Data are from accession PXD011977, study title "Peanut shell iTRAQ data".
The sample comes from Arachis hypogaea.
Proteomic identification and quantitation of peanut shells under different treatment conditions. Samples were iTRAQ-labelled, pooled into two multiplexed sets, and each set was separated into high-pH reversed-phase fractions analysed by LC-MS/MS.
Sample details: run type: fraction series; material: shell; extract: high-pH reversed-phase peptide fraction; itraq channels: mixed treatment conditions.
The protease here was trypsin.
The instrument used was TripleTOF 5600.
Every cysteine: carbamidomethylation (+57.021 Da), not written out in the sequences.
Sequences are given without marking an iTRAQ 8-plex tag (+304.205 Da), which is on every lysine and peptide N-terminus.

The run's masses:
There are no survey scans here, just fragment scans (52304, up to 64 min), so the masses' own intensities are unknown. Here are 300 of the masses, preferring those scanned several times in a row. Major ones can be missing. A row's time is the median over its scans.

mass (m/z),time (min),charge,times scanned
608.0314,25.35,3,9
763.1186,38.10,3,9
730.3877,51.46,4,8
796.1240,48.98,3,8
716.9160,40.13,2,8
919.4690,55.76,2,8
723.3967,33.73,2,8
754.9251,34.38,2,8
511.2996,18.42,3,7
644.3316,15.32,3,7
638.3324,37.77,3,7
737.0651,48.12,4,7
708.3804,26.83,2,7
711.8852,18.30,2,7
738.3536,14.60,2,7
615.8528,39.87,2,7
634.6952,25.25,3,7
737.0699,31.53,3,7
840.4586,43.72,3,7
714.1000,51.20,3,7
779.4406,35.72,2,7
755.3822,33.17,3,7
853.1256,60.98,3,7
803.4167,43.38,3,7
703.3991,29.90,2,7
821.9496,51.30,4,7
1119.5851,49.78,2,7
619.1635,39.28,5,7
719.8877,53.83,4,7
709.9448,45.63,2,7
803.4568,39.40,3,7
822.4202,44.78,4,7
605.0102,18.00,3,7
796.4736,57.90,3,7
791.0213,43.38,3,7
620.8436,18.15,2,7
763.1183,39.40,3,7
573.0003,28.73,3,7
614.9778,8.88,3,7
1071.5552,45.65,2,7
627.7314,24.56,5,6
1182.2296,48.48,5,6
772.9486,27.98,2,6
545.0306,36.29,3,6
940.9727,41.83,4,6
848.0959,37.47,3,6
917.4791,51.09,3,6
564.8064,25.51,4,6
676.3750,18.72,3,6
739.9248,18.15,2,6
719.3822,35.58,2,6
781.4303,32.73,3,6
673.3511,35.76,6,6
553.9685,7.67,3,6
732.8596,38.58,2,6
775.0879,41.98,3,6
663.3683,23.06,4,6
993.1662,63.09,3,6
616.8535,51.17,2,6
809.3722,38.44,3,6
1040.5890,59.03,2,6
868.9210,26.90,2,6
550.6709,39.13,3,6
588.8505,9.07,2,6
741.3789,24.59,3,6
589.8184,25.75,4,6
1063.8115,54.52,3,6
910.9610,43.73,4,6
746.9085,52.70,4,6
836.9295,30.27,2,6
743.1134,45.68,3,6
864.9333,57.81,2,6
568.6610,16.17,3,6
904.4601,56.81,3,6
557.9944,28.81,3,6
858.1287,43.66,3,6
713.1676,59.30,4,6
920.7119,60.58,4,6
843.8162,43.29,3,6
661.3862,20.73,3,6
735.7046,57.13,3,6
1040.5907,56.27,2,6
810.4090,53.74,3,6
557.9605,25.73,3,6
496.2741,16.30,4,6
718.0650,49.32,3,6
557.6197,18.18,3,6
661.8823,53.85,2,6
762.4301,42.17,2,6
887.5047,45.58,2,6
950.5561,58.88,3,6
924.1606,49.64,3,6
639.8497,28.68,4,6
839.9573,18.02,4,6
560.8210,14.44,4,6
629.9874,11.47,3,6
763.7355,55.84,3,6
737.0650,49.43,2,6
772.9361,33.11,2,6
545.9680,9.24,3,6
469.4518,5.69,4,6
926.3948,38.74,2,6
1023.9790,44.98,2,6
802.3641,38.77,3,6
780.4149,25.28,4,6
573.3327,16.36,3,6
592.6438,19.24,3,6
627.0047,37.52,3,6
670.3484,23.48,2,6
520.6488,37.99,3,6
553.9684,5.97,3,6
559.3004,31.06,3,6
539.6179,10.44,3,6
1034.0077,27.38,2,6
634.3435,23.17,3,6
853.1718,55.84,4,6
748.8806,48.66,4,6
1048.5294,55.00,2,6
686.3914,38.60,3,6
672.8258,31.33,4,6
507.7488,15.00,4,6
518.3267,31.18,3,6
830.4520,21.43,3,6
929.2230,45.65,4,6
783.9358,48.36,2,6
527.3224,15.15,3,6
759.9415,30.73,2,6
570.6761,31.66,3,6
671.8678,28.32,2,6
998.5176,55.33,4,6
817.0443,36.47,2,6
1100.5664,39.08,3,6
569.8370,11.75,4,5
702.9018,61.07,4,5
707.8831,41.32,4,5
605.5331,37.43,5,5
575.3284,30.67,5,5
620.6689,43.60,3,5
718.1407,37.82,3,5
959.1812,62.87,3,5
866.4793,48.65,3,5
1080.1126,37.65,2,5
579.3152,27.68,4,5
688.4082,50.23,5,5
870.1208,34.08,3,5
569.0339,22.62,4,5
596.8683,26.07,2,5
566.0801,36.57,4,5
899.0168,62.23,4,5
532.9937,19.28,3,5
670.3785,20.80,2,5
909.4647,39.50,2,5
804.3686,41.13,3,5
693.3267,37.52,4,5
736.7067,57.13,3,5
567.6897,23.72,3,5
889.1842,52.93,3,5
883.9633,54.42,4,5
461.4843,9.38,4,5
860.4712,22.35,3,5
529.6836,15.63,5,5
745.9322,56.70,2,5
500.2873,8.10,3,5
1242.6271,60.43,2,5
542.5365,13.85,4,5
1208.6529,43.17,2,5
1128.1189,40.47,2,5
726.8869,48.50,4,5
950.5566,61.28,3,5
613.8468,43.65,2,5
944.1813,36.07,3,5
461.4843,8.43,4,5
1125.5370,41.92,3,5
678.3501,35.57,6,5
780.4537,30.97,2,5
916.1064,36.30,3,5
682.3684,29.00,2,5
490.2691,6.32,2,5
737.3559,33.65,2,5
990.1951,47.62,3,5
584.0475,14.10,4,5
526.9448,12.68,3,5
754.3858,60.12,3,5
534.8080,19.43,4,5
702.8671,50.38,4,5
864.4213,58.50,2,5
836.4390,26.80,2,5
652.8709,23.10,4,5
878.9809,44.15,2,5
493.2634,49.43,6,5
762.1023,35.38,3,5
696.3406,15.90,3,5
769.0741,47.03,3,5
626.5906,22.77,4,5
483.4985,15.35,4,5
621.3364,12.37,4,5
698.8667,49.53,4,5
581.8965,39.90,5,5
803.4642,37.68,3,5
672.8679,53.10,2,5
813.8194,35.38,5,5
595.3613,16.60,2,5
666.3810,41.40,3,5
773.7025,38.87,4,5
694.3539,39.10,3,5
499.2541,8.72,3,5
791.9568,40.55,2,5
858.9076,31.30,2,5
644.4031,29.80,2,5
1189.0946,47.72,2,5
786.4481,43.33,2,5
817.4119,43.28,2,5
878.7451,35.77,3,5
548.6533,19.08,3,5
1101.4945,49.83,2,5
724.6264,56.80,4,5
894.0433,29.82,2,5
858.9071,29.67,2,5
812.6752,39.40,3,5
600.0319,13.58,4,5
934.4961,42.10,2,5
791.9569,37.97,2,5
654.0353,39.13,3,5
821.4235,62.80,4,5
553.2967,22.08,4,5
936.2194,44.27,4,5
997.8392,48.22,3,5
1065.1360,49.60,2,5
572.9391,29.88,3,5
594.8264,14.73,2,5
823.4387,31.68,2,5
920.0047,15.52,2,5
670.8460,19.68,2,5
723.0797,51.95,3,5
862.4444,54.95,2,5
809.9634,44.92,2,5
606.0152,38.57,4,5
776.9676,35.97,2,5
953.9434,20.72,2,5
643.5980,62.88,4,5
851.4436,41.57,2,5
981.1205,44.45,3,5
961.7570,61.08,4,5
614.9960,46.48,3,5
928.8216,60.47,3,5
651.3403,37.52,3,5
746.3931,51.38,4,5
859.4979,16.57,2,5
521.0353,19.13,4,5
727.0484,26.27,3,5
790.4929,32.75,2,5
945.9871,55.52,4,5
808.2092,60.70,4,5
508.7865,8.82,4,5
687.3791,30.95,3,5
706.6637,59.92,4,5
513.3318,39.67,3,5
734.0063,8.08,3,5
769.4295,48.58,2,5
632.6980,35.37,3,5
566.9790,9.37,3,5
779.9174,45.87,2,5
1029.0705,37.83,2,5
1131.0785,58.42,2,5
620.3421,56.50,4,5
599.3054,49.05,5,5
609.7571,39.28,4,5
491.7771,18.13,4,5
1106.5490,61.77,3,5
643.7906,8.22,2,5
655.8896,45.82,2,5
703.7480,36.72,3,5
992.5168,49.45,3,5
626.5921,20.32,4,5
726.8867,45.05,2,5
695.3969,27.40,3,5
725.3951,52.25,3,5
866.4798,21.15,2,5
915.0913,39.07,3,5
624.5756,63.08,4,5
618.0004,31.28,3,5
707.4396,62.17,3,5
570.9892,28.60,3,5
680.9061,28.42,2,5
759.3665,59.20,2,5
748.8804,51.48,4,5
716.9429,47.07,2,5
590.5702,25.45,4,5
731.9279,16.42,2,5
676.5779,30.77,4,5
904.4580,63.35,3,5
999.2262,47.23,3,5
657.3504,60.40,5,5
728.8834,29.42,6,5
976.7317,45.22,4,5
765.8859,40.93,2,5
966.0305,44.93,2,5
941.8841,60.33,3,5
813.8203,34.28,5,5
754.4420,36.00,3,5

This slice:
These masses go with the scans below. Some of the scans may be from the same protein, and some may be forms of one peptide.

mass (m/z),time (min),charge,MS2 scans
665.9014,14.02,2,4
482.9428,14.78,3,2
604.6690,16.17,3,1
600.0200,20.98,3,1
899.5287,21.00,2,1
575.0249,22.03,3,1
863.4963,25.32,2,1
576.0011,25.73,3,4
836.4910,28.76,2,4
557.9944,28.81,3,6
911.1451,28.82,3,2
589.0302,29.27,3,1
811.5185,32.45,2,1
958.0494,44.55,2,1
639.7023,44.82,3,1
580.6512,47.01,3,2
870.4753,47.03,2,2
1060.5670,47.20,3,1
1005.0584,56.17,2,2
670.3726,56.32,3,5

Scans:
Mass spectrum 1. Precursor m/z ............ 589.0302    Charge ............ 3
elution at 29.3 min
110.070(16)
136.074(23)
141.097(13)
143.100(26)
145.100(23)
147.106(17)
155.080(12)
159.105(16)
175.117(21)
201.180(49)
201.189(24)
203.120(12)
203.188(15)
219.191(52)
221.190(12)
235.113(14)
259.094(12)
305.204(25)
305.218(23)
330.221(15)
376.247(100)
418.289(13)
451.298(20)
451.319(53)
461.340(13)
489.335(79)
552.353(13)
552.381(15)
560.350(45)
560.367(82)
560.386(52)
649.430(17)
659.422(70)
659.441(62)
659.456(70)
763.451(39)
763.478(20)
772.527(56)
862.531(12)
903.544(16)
Matches:
1) AIAVIMVGGPTK, confident
Source protein: Uncharacterized protein (Ahy_A05g022374, A0A445D0L3)
Matched peaks: 155.080 -> int(GP) | 376.247 -> b1 | 451.319 -> y1 | 461.340 -> a2 | 489.335 -> b2 | 560.367 -> b3 | 659.441 -> b4 | 772.527 -> b5 | 862.531 -> y6

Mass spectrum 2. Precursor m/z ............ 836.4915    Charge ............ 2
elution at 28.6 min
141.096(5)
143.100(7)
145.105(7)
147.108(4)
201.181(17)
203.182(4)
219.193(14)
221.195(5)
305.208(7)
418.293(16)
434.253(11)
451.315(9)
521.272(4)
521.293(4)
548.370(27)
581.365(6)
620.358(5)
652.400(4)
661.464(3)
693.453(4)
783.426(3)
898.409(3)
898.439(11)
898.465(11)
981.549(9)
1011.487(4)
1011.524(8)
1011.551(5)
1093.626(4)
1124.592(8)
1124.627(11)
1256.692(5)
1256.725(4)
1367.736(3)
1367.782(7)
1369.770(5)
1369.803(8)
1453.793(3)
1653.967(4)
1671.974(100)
Matches:
1) ESVYDLLPK, confident
Source protein: Uncharacterized protein (Ahy_B03g061733, A0A444ZRP5)
Matched peaks: 434.253 -> b1 | 451.315 -> y1 | 521.293 -> b2 | 548.370 -> y2 | 620.358 -> b3 | 661.464 -> y3 | 783.426 -> b4 | 898.439 -> b5 | 1011.524 -> b6 | 1124.627 -> b7 | 1671.974 -> precursor

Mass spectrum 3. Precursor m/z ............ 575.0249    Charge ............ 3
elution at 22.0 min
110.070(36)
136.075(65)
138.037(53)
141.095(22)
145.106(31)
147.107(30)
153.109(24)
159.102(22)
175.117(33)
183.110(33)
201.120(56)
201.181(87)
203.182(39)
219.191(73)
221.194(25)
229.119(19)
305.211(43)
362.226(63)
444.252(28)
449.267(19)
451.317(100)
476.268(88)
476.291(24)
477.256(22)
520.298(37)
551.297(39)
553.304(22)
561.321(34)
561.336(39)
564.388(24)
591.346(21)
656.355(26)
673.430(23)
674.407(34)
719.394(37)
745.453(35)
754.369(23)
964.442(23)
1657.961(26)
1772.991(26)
Matches:
1) QQLAVTDVLK, probable
Source protein: DNA helicase (Ahy_A06g026736, A0A445CLH4)
Matched peaks: 305.211 -> intact tag | 451.317 -> y1 | 561.336 -> b2 | 674.407 -> b3 | 745.453 -> b4

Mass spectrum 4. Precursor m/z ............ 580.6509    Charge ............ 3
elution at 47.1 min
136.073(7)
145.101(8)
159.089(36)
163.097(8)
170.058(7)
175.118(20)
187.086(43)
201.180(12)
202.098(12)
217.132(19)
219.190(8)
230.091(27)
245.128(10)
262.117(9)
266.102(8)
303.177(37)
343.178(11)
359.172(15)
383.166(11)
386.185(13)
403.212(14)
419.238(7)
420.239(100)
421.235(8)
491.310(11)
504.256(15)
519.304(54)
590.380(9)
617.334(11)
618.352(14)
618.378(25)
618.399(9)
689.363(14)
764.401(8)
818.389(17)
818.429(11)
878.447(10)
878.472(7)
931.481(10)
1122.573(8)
Matches:
1) DVVPFNFLTPMR, confident
Source protein: 2-hydroxyacyl-CoA lyase (Ahy_B05g074426, A0A444YYV3)
Matched peaks: 175.118 -> y1 | 217.132 -> int(PF-CO) | 245.128 -> int(PF) | 262.117 -> int(FN) | 359.172 -> int(PFN) | 386.185 -> y3-NH3 | 403.212 -> y3 | 420.239 -> b1 | 491.310 -> a2 | 504.256 -> y4 | 519.304 -> b2 | 590.380 -> a3 | 617.334 -> y5 | 618.378 -> b3 | 764.401 -> y6 | 878.447 -> y7 | 1122.573 -> y9

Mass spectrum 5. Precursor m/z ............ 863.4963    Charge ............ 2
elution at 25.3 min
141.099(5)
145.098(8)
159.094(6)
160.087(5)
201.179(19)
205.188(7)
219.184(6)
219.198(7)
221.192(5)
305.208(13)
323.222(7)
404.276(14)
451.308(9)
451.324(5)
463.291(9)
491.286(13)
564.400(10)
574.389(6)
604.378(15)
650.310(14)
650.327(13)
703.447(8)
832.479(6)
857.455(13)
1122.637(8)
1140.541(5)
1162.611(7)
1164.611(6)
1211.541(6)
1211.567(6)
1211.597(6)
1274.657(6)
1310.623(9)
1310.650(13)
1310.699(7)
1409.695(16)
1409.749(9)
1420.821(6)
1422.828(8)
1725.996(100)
Matches:
1) WLVENTDIK, confident
Source protein: Cyclase family protein (Ahy_A09g042167, A0A445BEY7)
Matched peaks: 159.094 -> immonium W | 451.324 -> y1 | 463.291 -> a1 | 491.286 -> b1 | 564.400 -> y2 | 604.378 -> b2 | 703.447 -> b3 | 832.479 -> b4 | 1122.637 -> y7 | 1162.611 -> b7 | 1725.996 -> precursor

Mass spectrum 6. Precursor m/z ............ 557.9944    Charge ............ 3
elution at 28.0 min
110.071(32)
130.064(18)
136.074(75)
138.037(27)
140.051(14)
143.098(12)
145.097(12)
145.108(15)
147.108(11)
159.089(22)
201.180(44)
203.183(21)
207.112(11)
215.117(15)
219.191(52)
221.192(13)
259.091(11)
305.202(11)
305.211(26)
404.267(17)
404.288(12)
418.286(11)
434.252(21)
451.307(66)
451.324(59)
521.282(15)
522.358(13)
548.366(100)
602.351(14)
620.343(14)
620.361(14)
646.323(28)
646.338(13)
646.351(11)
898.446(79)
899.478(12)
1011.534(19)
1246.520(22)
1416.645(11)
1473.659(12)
The same neutral mass as scan 2, in a different charge state. The peaks in common include that scan's b1, b2, b3, b5, b6, y1 and y2.
Matches:
1) ESVYDLLPK, confident
Source protein: Uncharacterized protein (Ahy_B03g061733, A0A444ZRP5)
Matched peaks: 136.074 -> immonium Y | 305.211 -> intact tag | 434.252 -> b1 | 451.324 -> y1 | 521.282 -> b2 | 548.366 -> y2 | 602.351 -> b3-H2O | 620.361 -> b3 | 898.446 -> b5 | 1011.534 -> b6

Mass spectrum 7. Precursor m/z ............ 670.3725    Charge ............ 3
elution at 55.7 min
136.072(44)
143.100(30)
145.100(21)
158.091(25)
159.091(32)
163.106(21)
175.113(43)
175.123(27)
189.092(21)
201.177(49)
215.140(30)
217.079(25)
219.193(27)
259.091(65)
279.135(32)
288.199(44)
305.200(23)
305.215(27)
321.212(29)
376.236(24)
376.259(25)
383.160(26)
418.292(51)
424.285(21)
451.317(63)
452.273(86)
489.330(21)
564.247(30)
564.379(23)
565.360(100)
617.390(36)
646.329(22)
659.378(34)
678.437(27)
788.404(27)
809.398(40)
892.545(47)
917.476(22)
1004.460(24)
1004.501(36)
Matches:
1) FILVDISEEEIELR, confident
Source protein: 2-hydroxyacyl-CoA lyase (Ahy_B05g074426, A0A444YYV3)
Matched peaks: 158.091 -> y1-NH3 | 288.199 -> y2 | 424.285 -> a1 | 452.273 -> b1 | 565.360 -> b2 | 659.378 -> y5 | 678.437 -> b3 | 788.404 -> y6 | 892.545 -> b5 | 1004.501 -> y8

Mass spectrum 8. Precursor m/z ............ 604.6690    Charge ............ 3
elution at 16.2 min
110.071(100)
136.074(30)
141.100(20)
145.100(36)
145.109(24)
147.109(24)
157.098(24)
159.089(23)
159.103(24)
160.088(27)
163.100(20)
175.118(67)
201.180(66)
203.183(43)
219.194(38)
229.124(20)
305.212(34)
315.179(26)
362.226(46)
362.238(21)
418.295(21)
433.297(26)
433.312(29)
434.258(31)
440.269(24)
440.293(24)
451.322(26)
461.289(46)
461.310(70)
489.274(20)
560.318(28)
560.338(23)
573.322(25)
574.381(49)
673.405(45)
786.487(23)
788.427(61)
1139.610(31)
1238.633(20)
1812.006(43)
Matches:
1) GVLPDTHDLAATAAR, confident
Source protein: 2-hydroxyacyl-CoA lyase (Ahy_B05g074426, A0A444YYV3)
Matched peaks: 110.071 -> immonium H | 159.103 -> y3^2 | 175.118 -> y1 | 362.238 -> b1 | 433.312 -> a2 | 461.310 -> b2 | 489.274 -> y5 | 560.318 -> y6 | 574.381 -> b3 | 673.405 -> y7 | 786.487 -> b5 | 788.427 -> y8 | 1139.610 -> b8 | 1238.633 -> y12 | 1812.006 -> precursor

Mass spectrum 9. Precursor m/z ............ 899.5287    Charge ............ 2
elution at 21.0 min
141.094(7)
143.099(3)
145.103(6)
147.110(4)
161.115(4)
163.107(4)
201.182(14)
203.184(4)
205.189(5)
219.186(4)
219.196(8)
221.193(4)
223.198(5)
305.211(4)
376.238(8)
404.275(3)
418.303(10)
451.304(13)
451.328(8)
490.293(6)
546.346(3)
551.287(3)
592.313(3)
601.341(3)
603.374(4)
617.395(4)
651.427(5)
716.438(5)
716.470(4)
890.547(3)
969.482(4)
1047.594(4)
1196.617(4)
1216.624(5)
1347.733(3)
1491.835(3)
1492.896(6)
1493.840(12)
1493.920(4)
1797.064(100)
Matches:
1) ANLLSESQSIK, probable
Source protein: ATP synthase 24 kDa subunit, mitochondrial (Ahy_A03g011981, A0A445DS79)
Matched peaks: 305.211 -> intact tag | 490.293 -> b2 | 603.374 -> b3 | 651.427 -> y3 | 716.470 -> b4 | 1216.624 -> b9-H2O | 1347.733 -> b10

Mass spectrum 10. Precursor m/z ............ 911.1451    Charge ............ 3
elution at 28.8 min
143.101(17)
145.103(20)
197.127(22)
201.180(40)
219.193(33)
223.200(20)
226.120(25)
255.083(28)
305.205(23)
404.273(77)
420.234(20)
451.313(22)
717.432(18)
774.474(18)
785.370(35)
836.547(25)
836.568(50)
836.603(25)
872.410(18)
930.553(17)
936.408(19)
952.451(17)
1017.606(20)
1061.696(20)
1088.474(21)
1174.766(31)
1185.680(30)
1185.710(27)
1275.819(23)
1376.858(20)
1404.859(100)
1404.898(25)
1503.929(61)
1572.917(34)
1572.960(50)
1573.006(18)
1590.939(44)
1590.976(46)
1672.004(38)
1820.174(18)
Matches:
1) DAILGVGSPAPVVVSEGANTM(ox)DVGR, probable
Source protein: 2-hydroxyacyl-CoA lyase (Ahy_B05g074426, A0A444YYV3)
Matched peaks: 420.234 -> b1 | 717.432 -> b4 | 774.474 -> b5 | 930.553 -> b7 | 936.408 -> y9 | 1017.606 -> b8 | 1185.680 -> b10

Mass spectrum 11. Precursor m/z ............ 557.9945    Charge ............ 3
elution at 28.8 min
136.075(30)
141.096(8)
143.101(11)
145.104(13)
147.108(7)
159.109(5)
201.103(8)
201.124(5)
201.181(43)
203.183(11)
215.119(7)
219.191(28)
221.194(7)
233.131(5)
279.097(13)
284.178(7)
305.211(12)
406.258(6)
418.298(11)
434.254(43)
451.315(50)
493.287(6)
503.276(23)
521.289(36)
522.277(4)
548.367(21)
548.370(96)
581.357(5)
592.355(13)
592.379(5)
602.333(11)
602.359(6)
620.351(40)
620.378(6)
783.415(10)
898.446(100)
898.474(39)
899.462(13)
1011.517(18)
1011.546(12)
Same precursor as scan 6. Shared peaks include scan 6's b1, b2, b3, b5, b6, y1 and y2.
Matches:
1) ESVYDLLPK, confident
Source protein: Uncharacterized protein (Ahy_B03g061733, A0A444ZRP5)
Matched peaks: 136.075 -> immonium Y | 279.097 -> int(YD) | 305.211 -> intact tag | 406.258 -> a1 | 434.254 -> b1 | 451.315 -> y1 | 493.287 -> a2 | 503.276 -> b2-H2O | 521.289 -> b2 | 548.370 -> y2 | 592.355 -> a3 | 602.333 -> b3-H2O | 620.351 -> b3 | 783.415 -> b4 | 898.446 -> b5 | 1011.517 -> b6

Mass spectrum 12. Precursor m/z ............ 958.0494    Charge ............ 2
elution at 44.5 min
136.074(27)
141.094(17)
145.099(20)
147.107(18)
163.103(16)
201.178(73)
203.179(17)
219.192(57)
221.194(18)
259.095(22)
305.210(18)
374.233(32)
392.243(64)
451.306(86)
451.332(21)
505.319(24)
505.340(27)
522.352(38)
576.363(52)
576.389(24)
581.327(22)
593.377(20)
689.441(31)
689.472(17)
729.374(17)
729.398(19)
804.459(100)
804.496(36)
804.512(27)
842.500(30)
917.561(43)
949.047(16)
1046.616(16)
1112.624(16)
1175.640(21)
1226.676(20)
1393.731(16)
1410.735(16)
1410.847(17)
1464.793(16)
Matches:
1) SLALDIEEFAAK, confident
Source protein: AB hydrolase-1 domain-containing protein (Ahy_A06g028183, A0A445CQG9)
Matched peaks: 305.210 -> intact tag | 392.243 -> b1 | 505.319 -> b2 | 522.352 -> y2 | 576.363 -> b3 | 689.441 -> b4 | 917.561 -> b6 | 949.047 -> precursor-H2O^2 | 1046.616 -> b7 | 1175.640 -> b8 | 1226.676 -> y8 | 1393.731 -> b10 | 1464.793 -> b11

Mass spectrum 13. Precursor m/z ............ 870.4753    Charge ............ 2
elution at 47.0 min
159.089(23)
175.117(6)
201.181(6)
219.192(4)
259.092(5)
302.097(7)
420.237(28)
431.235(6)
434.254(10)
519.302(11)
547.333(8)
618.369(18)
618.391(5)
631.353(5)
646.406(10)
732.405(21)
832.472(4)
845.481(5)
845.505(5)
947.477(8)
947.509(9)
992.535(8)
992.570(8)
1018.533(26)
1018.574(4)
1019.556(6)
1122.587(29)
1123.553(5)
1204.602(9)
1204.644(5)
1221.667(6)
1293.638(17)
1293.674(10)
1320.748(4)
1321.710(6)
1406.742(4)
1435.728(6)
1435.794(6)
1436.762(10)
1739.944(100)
Same neutral mass as scan 4, at another charge and at about the same time. Recurring here: that scan's b1, b2, b3, y1 and y9.
Matches:
1) DVVPFNFLTPMR, probable
Source protein: 2-hydroxyacyl-CoA lyase (Ahy_B05g074426, A0A444YYV3)
Matched peaks: 175.117 -> y1 | 420.237 -> b1 | 519.302 -> b2 | 618.369 -> b3 | 1122.587 -> y9 | 1204.602 -> y10-NH3

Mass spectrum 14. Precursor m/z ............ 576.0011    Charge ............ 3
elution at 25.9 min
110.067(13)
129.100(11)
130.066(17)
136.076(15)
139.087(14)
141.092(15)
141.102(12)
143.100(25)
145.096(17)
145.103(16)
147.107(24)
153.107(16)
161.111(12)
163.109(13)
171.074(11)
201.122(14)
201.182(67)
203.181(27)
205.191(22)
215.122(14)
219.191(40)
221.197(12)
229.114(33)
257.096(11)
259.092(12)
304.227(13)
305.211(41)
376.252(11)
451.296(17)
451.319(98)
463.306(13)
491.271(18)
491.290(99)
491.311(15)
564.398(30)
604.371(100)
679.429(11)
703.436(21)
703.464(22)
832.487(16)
The same neutral mass as scan 5, at another charge. Shared peaks include that scan's b1, b2, b3, b4, y1 and y2.
Matches:
1) WLVENTDIK, confident
Source protein: Cyclase family protein (Ahy_A09g042167, A0A445BEY7)
Matched peaks: 305.211 -> intact tag | 451.319 -> y1 | 463.306 -> a1 | 491.290 -> b1 | 564.398 -> y2 | 604.371 -> b2 | 679.429 -> y3 | 703.436 -> b3 | 832.487 -> b4

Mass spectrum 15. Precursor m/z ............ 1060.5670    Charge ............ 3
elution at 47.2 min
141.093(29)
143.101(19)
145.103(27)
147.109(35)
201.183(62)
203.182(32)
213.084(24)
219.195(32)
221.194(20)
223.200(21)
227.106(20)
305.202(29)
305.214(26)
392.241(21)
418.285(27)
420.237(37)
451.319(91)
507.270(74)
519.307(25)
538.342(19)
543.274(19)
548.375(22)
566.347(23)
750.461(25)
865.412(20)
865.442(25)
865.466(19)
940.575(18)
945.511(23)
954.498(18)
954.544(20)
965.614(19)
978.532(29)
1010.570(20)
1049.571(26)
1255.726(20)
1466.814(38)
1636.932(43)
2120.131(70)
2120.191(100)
Matches:
1) IKDGLTDDLGAEAMMMEALDK, probable
Source protein: ATP synthase 24 kDa subunit, mitochondrial (Ahy_A03g011981, A0A445DS79)
Matched peaks: 305.214 -> intact tag | 451.319 -> y1 | 566.347 -> y2 | 750.461 -> y4 | 945.511 -> b13-H2O^2 | 954.544 -> b13^2 | 965.614 -> b3 | 1466.814 -> b8 | 1636.932 -> b10

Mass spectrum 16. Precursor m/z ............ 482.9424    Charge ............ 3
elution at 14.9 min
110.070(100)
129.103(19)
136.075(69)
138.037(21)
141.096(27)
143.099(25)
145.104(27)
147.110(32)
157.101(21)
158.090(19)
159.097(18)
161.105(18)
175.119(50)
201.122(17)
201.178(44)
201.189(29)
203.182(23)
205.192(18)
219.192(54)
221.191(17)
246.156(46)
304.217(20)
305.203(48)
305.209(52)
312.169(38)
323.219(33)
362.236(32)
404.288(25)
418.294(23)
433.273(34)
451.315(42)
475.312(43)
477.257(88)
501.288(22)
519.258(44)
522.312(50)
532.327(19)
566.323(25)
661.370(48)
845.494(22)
Matches:
1) IGPGVSISAN(deam)AR, likely
2) GIRFM(ox)SIFR, unlikely
Source protein: Uncharacterized protein (Ahy_A05g022374, A0A445D0L3), if the peptide is right
Matched peaks (best match): 158.090 -> y1-NH3 | 175.119 -> y1 | 246.156 -> y2 | 305.209 -> intact tag | 418.294 -> b1 | 475.312 -> b2 | 519.258 -> y5

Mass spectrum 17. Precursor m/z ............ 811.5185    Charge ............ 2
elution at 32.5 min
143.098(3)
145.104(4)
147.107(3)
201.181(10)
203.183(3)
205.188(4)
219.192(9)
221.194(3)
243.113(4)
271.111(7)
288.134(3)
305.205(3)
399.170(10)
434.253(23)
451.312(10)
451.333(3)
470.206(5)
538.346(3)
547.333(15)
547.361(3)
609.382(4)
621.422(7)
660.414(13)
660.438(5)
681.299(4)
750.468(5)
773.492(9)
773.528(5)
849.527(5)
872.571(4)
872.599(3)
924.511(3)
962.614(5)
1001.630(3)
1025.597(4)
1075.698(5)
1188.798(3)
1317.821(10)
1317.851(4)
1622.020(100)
Matches:
1) EIILVEGLK, confident
Source protein: Cyclase family protein (Ahy_A09g042167, A0A445BEY7)
Matched peaks: 434.253 -> b1 | 451.312 -> y1 | 538.346 -> y7^2 | 547.333 -> b2 | 621.422 -> y3 | 660.414 -> b3 | 750.468 -> y4 | 773.492 -> b4 | 849.527 -> y5 | 872.571 -> b5 | 962.614 -> y6 | 1001.630 -> b6 | 1075.698 -> y7 | 1188.798 -> y8 | 1622.020 -> precursor

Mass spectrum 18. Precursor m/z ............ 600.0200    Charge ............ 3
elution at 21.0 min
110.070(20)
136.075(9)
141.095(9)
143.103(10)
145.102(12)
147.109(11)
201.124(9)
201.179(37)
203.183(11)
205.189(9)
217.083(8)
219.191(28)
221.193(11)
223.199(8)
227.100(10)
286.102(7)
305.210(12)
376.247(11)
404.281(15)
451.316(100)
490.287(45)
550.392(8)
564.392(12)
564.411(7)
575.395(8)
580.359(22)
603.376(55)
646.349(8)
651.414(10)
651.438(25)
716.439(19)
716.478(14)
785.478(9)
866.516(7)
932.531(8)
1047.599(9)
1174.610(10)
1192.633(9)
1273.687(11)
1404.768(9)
The same neutral mass as scan 9, at another charge and at about the same time. Recurring here: scan 9's b2, b3 and y3.
Matches:
1) ANLLSESQSIK, confident
Source protein: ATP synthase 24 kDa subunit, mitochondrial (Ahy_A03g011981, A0A445DS79)
Matched peaks: 201.124 -> int(LS) | 217.083 -> int(SE) | 305.210 -> intact tag | 376.247 -> b1 | 451.316 -> y1 | 490.287 -> b2 | 564.411 -> y2 | 603.376 -> b3 | 651.438 -> y3 | 785.478 -> b5-H2O | 866.516 -> y5 | 932.531 -> b6

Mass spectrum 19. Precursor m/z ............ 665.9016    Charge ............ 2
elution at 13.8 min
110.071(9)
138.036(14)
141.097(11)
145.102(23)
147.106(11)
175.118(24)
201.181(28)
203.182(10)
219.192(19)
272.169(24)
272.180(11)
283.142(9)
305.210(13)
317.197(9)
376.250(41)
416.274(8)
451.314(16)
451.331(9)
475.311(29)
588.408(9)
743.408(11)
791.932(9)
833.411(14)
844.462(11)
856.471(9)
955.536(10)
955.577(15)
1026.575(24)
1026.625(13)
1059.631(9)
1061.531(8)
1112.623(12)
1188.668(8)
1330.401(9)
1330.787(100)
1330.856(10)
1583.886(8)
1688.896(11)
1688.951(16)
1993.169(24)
Matches:
1) AVLIQTEPR, confident
Source protein: a variant or close relative of 2-hydroxyacyl-CoA lyase (Ahy_B05g074426, A0A444YYV3)
Matched peaks: 175.118 -> y1 | 272.169 -> y2 | 305.210 -> intact tag | 376.250 -> b1 | 475.311 -> b2 | 588.408 -> b3 | 743.408 -> y6 | 1059.631 -> b7 | 1330.787 -> precursor

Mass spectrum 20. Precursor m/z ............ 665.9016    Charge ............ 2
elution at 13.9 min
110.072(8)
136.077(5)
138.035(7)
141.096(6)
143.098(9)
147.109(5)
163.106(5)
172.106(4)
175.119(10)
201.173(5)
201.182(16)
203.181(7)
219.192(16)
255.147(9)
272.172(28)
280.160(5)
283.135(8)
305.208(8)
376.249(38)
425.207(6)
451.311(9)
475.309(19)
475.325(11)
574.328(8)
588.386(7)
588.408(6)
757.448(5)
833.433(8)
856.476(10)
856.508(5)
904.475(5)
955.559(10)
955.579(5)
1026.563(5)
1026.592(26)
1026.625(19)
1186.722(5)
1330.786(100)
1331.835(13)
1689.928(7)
The same precursor as scan 19 and at about the same time. The peaks in common include scan 19's b1, b3, y1 and y2.
Matches:
1) AVLIQTEPR, confident
Source protein: a variant or close relative of 2-hydroxyacyl-CoA lyase (Ahy_B05g074426, A0A444YYV3)
Matched peaks: 175.119 -> y1 | 255.147 -> y2-NH3 | 272.172 -> y2 | 376.249 -> b1 | 475.325 -> b2 | 588.408 -> b3 | 856.476 -> y7 | 955.559 -> y8

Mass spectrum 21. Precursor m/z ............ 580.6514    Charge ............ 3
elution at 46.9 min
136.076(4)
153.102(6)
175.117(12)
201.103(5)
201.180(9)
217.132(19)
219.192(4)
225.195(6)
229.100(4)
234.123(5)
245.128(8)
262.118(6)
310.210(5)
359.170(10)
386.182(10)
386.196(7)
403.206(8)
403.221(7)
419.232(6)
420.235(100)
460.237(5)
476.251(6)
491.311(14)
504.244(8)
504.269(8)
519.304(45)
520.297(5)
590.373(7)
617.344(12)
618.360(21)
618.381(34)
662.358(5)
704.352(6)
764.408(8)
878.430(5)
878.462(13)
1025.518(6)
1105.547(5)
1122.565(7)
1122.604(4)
The same precursor as scan 4 and at about the same time. Recurring here: that scan's b3, y1, y3, y4, y5, y6, y7 and y9.
Matches:
1) DVVPFNFLTPMR, confident
Source protein: 2-hydroxyacyl-CoA lyase (Ahy_B05g074426, A0A444YYV3)
Matched peaks: 175.117 -> y1 | 201.103 -> int(PM-CO) | 217.132 -> int(PF-CO) | 229.100 -> int(PM) | 234.123 -> int(FN-CO) | 245.128 -> int(PF) | 262.118 -> int(FN) | 359.170 -> int(PFN) | 386.182 -> y3-NH3 | 403.206 -> y3 | 420.235 -> b1 | 491.311 -> a2 | 504.269 -> y4 | 519.304 -> b2 | 590.373 -> a3 | 617.344 -> y5 | 618.381 -> b3 | 764.408 -> y6 | 878.462 -> y7 | 1025.518 -> y8 | 1105.547 -> y9-NH3 | 1122.565 -> y9

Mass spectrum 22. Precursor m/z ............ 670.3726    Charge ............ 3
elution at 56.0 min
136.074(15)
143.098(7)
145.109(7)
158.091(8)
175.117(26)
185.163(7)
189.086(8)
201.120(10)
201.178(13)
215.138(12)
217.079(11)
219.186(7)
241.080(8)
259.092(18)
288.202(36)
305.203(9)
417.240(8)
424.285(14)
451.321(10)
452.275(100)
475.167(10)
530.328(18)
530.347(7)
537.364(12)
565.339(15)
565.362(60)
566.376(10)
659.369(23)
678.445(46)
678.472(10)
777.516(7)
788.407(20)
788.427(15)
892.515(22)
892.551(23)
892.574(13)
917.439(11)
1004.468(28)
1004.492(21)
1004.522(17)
Same precursor as scan 7 and at about the same time. The peaks in common include scan 7's b1, b2, b3, b5, y2, y5, y6 and y8.
Matches:
1) FILVDISEEEIELR, confident
Source protein: 2-hydroxyacyl-CoA lyase (Ahy_B05g074426, A0A444YYV3)
Matched peaks: 158.091 -> y1-NH3 | 175.117 -> y1 | 189.086 -> int(SE-CO) | 201.120 -> int(IS) | 217.079 -> int(SE) | 241.080 -> int(EE-H2O) | 259.092 -> int(EE) | 288.202 -> y2 | 417.240 -> y3 | 424.285 -> a1 | 452.275 -> b1 | 475.167 -> int(SEEE) | 530.328 -> y4 | 537.364 -> a2 | 565.362 -> b2 | 659.369 -> y5 | 678.445 -> b3 | 777.516 -> b4 | 788.407 -> y6 | 892.551 -> b5 | 1004.492 -> y8

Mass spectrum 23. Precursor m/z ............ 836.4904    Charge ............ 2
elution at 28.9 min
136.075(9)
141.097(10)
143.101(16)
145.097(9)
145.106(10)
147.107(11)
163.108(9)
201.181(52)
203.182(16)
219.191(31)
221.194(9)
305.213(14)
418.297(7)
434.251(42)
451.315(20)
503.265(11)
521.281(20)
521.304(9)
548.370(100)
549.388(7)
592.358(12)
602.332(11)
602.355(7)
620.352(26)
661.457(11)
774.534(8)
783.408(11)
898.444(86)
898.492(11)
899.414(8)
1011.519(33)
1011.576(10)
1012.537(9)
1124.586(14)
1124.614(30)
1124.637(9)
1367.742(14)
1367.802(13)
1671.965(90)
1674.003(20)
Same precursor as scan 2 and at about the same time. The peaks in common include scan 2's b3, b4, b5, b6, b7, y1, y2 and y3.
Matches:
1) ESVYDLLPK, confident
Source protein: Uncharacterized protein (Ahy_B03g061733, A0A444ZRP5)
Matched peaks: 136.075 -> immonium Y | 305.213 -> intact tag | 434.251 -> b1 | 451.315 -> y1 | 503.265 -> b2-H2O | 521.281 -> b2 | 548.370 -> y2 | 592.358 -> a3 | 602.355 -> b3-H2O | 620.352 -> b3 | 661.457 -> y3 | 774.534 -> y4 | 783.408 -> b4 | 898.444 -> b5 | 1011.519 -> b6 | 1124.614 -> b7 | 1671.965 -> precursor

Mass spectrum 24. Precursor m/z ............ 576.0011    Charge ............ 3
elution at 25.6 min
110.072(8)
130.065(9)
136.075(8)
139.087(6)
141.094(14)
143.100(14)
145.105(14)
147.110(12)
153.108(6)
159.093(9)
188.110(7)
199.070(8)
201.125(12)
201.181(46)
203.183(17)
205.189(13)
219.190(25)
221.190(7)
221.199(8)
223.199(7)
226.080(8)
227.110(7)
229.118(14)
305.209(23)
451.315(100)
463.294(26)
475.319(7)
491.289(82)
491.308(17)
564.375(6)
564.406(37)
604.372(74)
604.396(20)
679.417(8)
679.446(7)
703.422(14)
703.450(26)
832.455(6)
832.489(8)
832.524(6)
The same precursor as scan 14 and at about the same time. Shared peaks include scan 14's b1, b2, b3, b4, y1, y2 and y3.
Matches:
1) WLVENTDIK, confident
Source protein: Cyclase family protein (Ahy_A09g042167, A0A445BEY7)
Matched peaks: 159.093 -> immonium W | 229.118 -> int(VE) | 305.209 -> intact tag | 451.315 -> y1 | 463.294 -> a1 | 491.289 -> b1 | 564.406 -> y2 | 604.372 -> b2 | 679.417 -> y3 | 703.450 -> b3 | 832.489 -> b4

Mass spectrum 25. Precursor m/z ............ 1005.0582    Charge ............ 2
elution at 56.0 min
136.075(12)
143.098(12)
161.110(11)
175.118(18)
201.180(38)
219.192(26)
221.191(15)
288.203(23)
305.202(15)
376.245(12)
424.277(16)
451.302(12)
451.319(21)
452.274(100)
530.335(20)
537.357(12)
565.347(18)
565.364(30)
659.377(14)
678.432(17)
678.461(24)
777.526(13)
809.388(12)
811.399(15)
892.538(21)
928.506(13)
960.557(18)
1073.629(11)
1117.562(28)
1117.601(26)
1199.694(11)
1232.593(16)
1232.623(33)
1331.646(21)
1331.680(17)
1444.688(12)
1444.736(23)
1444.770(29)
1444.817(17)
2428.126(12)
The same neutral mass as scan 22, in a different charge state and at about the same time. Shared peaks include scan 22's b2, b3, b4, b5, y1, y2, y4 and y5.
Matches:
1) FILVDISEEEIELR, confident
Source protein: 2-hydroxyacyl-CoA lyase (Ahy_B05g074426, A0A444YYV3)
Matched peaks: 175.118 -> y1 | 288.203 -> y2 | 452.274 -> b1 | 530.335 -> y4 | 565.364 -> b2 | 659.377 -> y5 | 678.461 -> b3 | 777.526 -> b4 | 892.538 -> b5 | 1117.562 -> y9 | 1232.593 -> y10 | 1331.680 -> y11 | 1444.736 -> y12

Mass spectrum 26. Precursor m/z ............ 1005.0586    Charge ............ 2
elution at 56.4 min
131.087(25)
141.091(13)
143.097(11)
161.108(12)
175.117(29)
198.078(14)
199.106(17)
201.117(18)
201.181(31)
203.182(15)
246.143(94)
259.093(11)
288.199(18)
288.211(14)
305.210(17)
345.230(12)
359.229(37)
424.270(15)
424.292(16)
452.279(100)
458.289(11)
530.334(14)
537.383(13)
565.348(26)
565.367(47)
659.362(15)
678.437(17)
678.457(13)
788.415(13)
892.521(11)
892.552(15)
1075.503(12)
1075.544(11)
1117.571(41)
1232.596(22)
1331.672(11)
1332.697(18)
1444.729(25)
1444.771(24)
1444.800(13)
The same precursor as scan 25 and at about the same time. The peaks in common include scan 25's b5, y1, y2, y4, y5, y9, y10 and y11.
Matches:
1) FILVDISEEEIELR, confident
Source protein: 2-hydroxyacyl-CoA lyase (Ahy_B05g074426, A0A444YYV3)
Matched peaks: 175.117 -> y1 | 259.093 -> int(EE) | 288.199 -> y2 | 305.210 -> intact tag | 424.292 -> a1 | 452.279 -> b1 | 530.334 -> y4 | 565.367 -> b2 | 659.362 -> y5 | 678.457 -> b3 | 788.415 -> y6 | 892.552 -> b5 | 1117.571 -> y9 | 1232.596 -> y10 | 1331.672 -> y11 | 1444.771 -> y12

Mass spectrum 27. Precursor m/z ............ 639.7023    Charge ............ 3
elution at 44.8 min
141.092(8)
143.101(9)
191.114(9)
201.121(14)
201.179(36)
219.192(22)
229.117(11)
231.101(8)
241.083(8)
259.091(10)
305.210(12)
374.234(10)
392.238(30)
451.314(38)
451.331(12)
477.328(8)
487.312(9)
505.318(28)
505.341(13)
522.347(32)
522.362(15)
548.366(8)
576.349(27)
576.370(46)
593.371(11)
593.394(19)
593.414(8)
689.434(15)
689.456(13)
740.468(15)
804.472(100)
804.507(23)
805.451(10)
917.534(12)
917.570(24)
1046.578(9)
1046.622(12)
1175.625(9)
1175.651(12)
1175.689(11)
Matches:
1) SLALDIEEFAAK via the M+2 peak, confident
Source protein: AB hydrolase-1 domain-containing protein (Ahy_A06g028183, A0A445CQG9)
Matched peaks: 392.238 -> b1 | 451.314 -> y1 | 477.328 -> a2 | 487.312 -> b2-H2O | 505.341 -> b2 | 522.362 -> y2 | 548.366 -> a3 | 576.370 -> b3 | 593.394 -> y3 | 689.456 -> b4 | 740.468 -> y4 | 804.472 -> b5 | 917.570 -> b6 | 1046.622 -> b7 | 1175.651 -> b8

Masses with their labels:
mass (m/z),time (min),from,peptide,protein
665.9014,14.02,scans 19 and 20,AVLIQTEPR,a variant or close relative of 2-hydroxyacyl-CoA lyase (A0A444YYV3)
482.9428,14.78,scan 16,IGPGVSISAN(deam)AR (uncertain),"Uncharacterized protein (A0A445D0L3), if the peptide is right"
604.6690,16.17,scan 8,GVLPDTHDLAATAAR,2-hydroxyacyl-CoA lyase (A0A444YYV3)
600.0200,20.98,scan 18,ANLLSESQSIK,"ATP synthase 24 kDa subunit, mitochondrial (A0A445DS79)"
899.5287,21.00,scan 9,ANLLSESQSIK,"ATP synthase 24 kDa subunit, mitochondrial (A0A445DS79)"
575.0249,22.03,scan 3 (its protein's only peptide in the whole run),QQLAVTDVLK,DNA helicase (A0A445CLH4) (rests on one peptide)
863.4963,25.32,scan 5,WLVENTDIK,Cyclase family protein (A0A445BEY7)
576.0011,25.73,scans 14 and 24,WLVENTDIK,Cyclase family protein (A0A445BEY7)
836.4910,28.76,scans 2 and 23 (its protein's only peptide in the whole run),ESVYDLLPK,Uncharacterized protein (A0A444ZRP5) (rests on one peptide)
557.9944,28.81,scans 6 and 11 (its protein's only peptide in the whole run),ESVYDLLPK,Uncharacterized protein (A0A444ZRP5) (rests on one peptide)
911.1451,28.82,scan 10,DAILGVGSPAPVVVSEGANTM(ox)DVGR,2-hydroxyacyl-CoA lyase (A0A444YYV3)
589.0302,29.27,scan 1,AIAVIMVGGPTK,Uncharacterized protein (A0A445D0L3)
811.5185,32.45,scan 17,EIILVEGLK,Cyclase family protein (A0A445BEY7)
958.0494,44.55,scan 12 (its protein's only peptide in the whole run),SLALDIEEFAAK,AB hydrolase-1 domain-containing protein (A0A445CQG9) (rests on one peptide)
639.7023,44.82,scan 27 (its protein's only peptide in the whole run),SLALDIEEFAAK via the M+2 peak,AB hydrolase-1 domain-containing protein (A0A445CQG9) (rests on one peptide)
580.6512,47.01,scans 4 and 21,DVVPFNFLTPMR,2-hydroxyacyl-CoA lyase (A0A444YYV3)
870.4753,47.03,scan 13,DVVPFNFLTPMR,2-hydroxyacyl-CoA lyase (A0A444YYV3)
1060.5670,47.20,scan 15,IKDGLTDDLGAEAMMMEALDK,"ATP synthase 24 kDa subunit, mitochondrial (A0A445DS79)"
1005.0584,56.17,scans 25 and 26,FILVDISEEEIELR,2-hydroxyacyl-CoA lyase (A0A444YYV3)
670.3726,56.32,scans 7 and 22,FILVDISEEEIELR,2-hydroxyacyl-CoA lyase (A0A444YYV3)

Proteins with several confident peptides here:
- Scans 4, 7, 8, 10, 13, 19, 20, 21, 22, 25 and 26: 5 peptides of 2-hydroxyacyl-CoA lyase (Ahy_B05g074426, A0A444YYV3) or of its close relatives.
- Scans 5, 14, 17 and 24: 2 peptides of Cyclase family protein (Ahy_A09g042167, A0A445BEY7). These scans cover residues 194-202 and 498-506 of its 572 residues.
- Scans 9, 15 and 18: 2 peptides of ATP synthase 24 kDa subunit, mitochondrial (Ahy_A03g011981, A0A445DS79). These scans cover residues 95-105 and 130-150 of its 241 residues.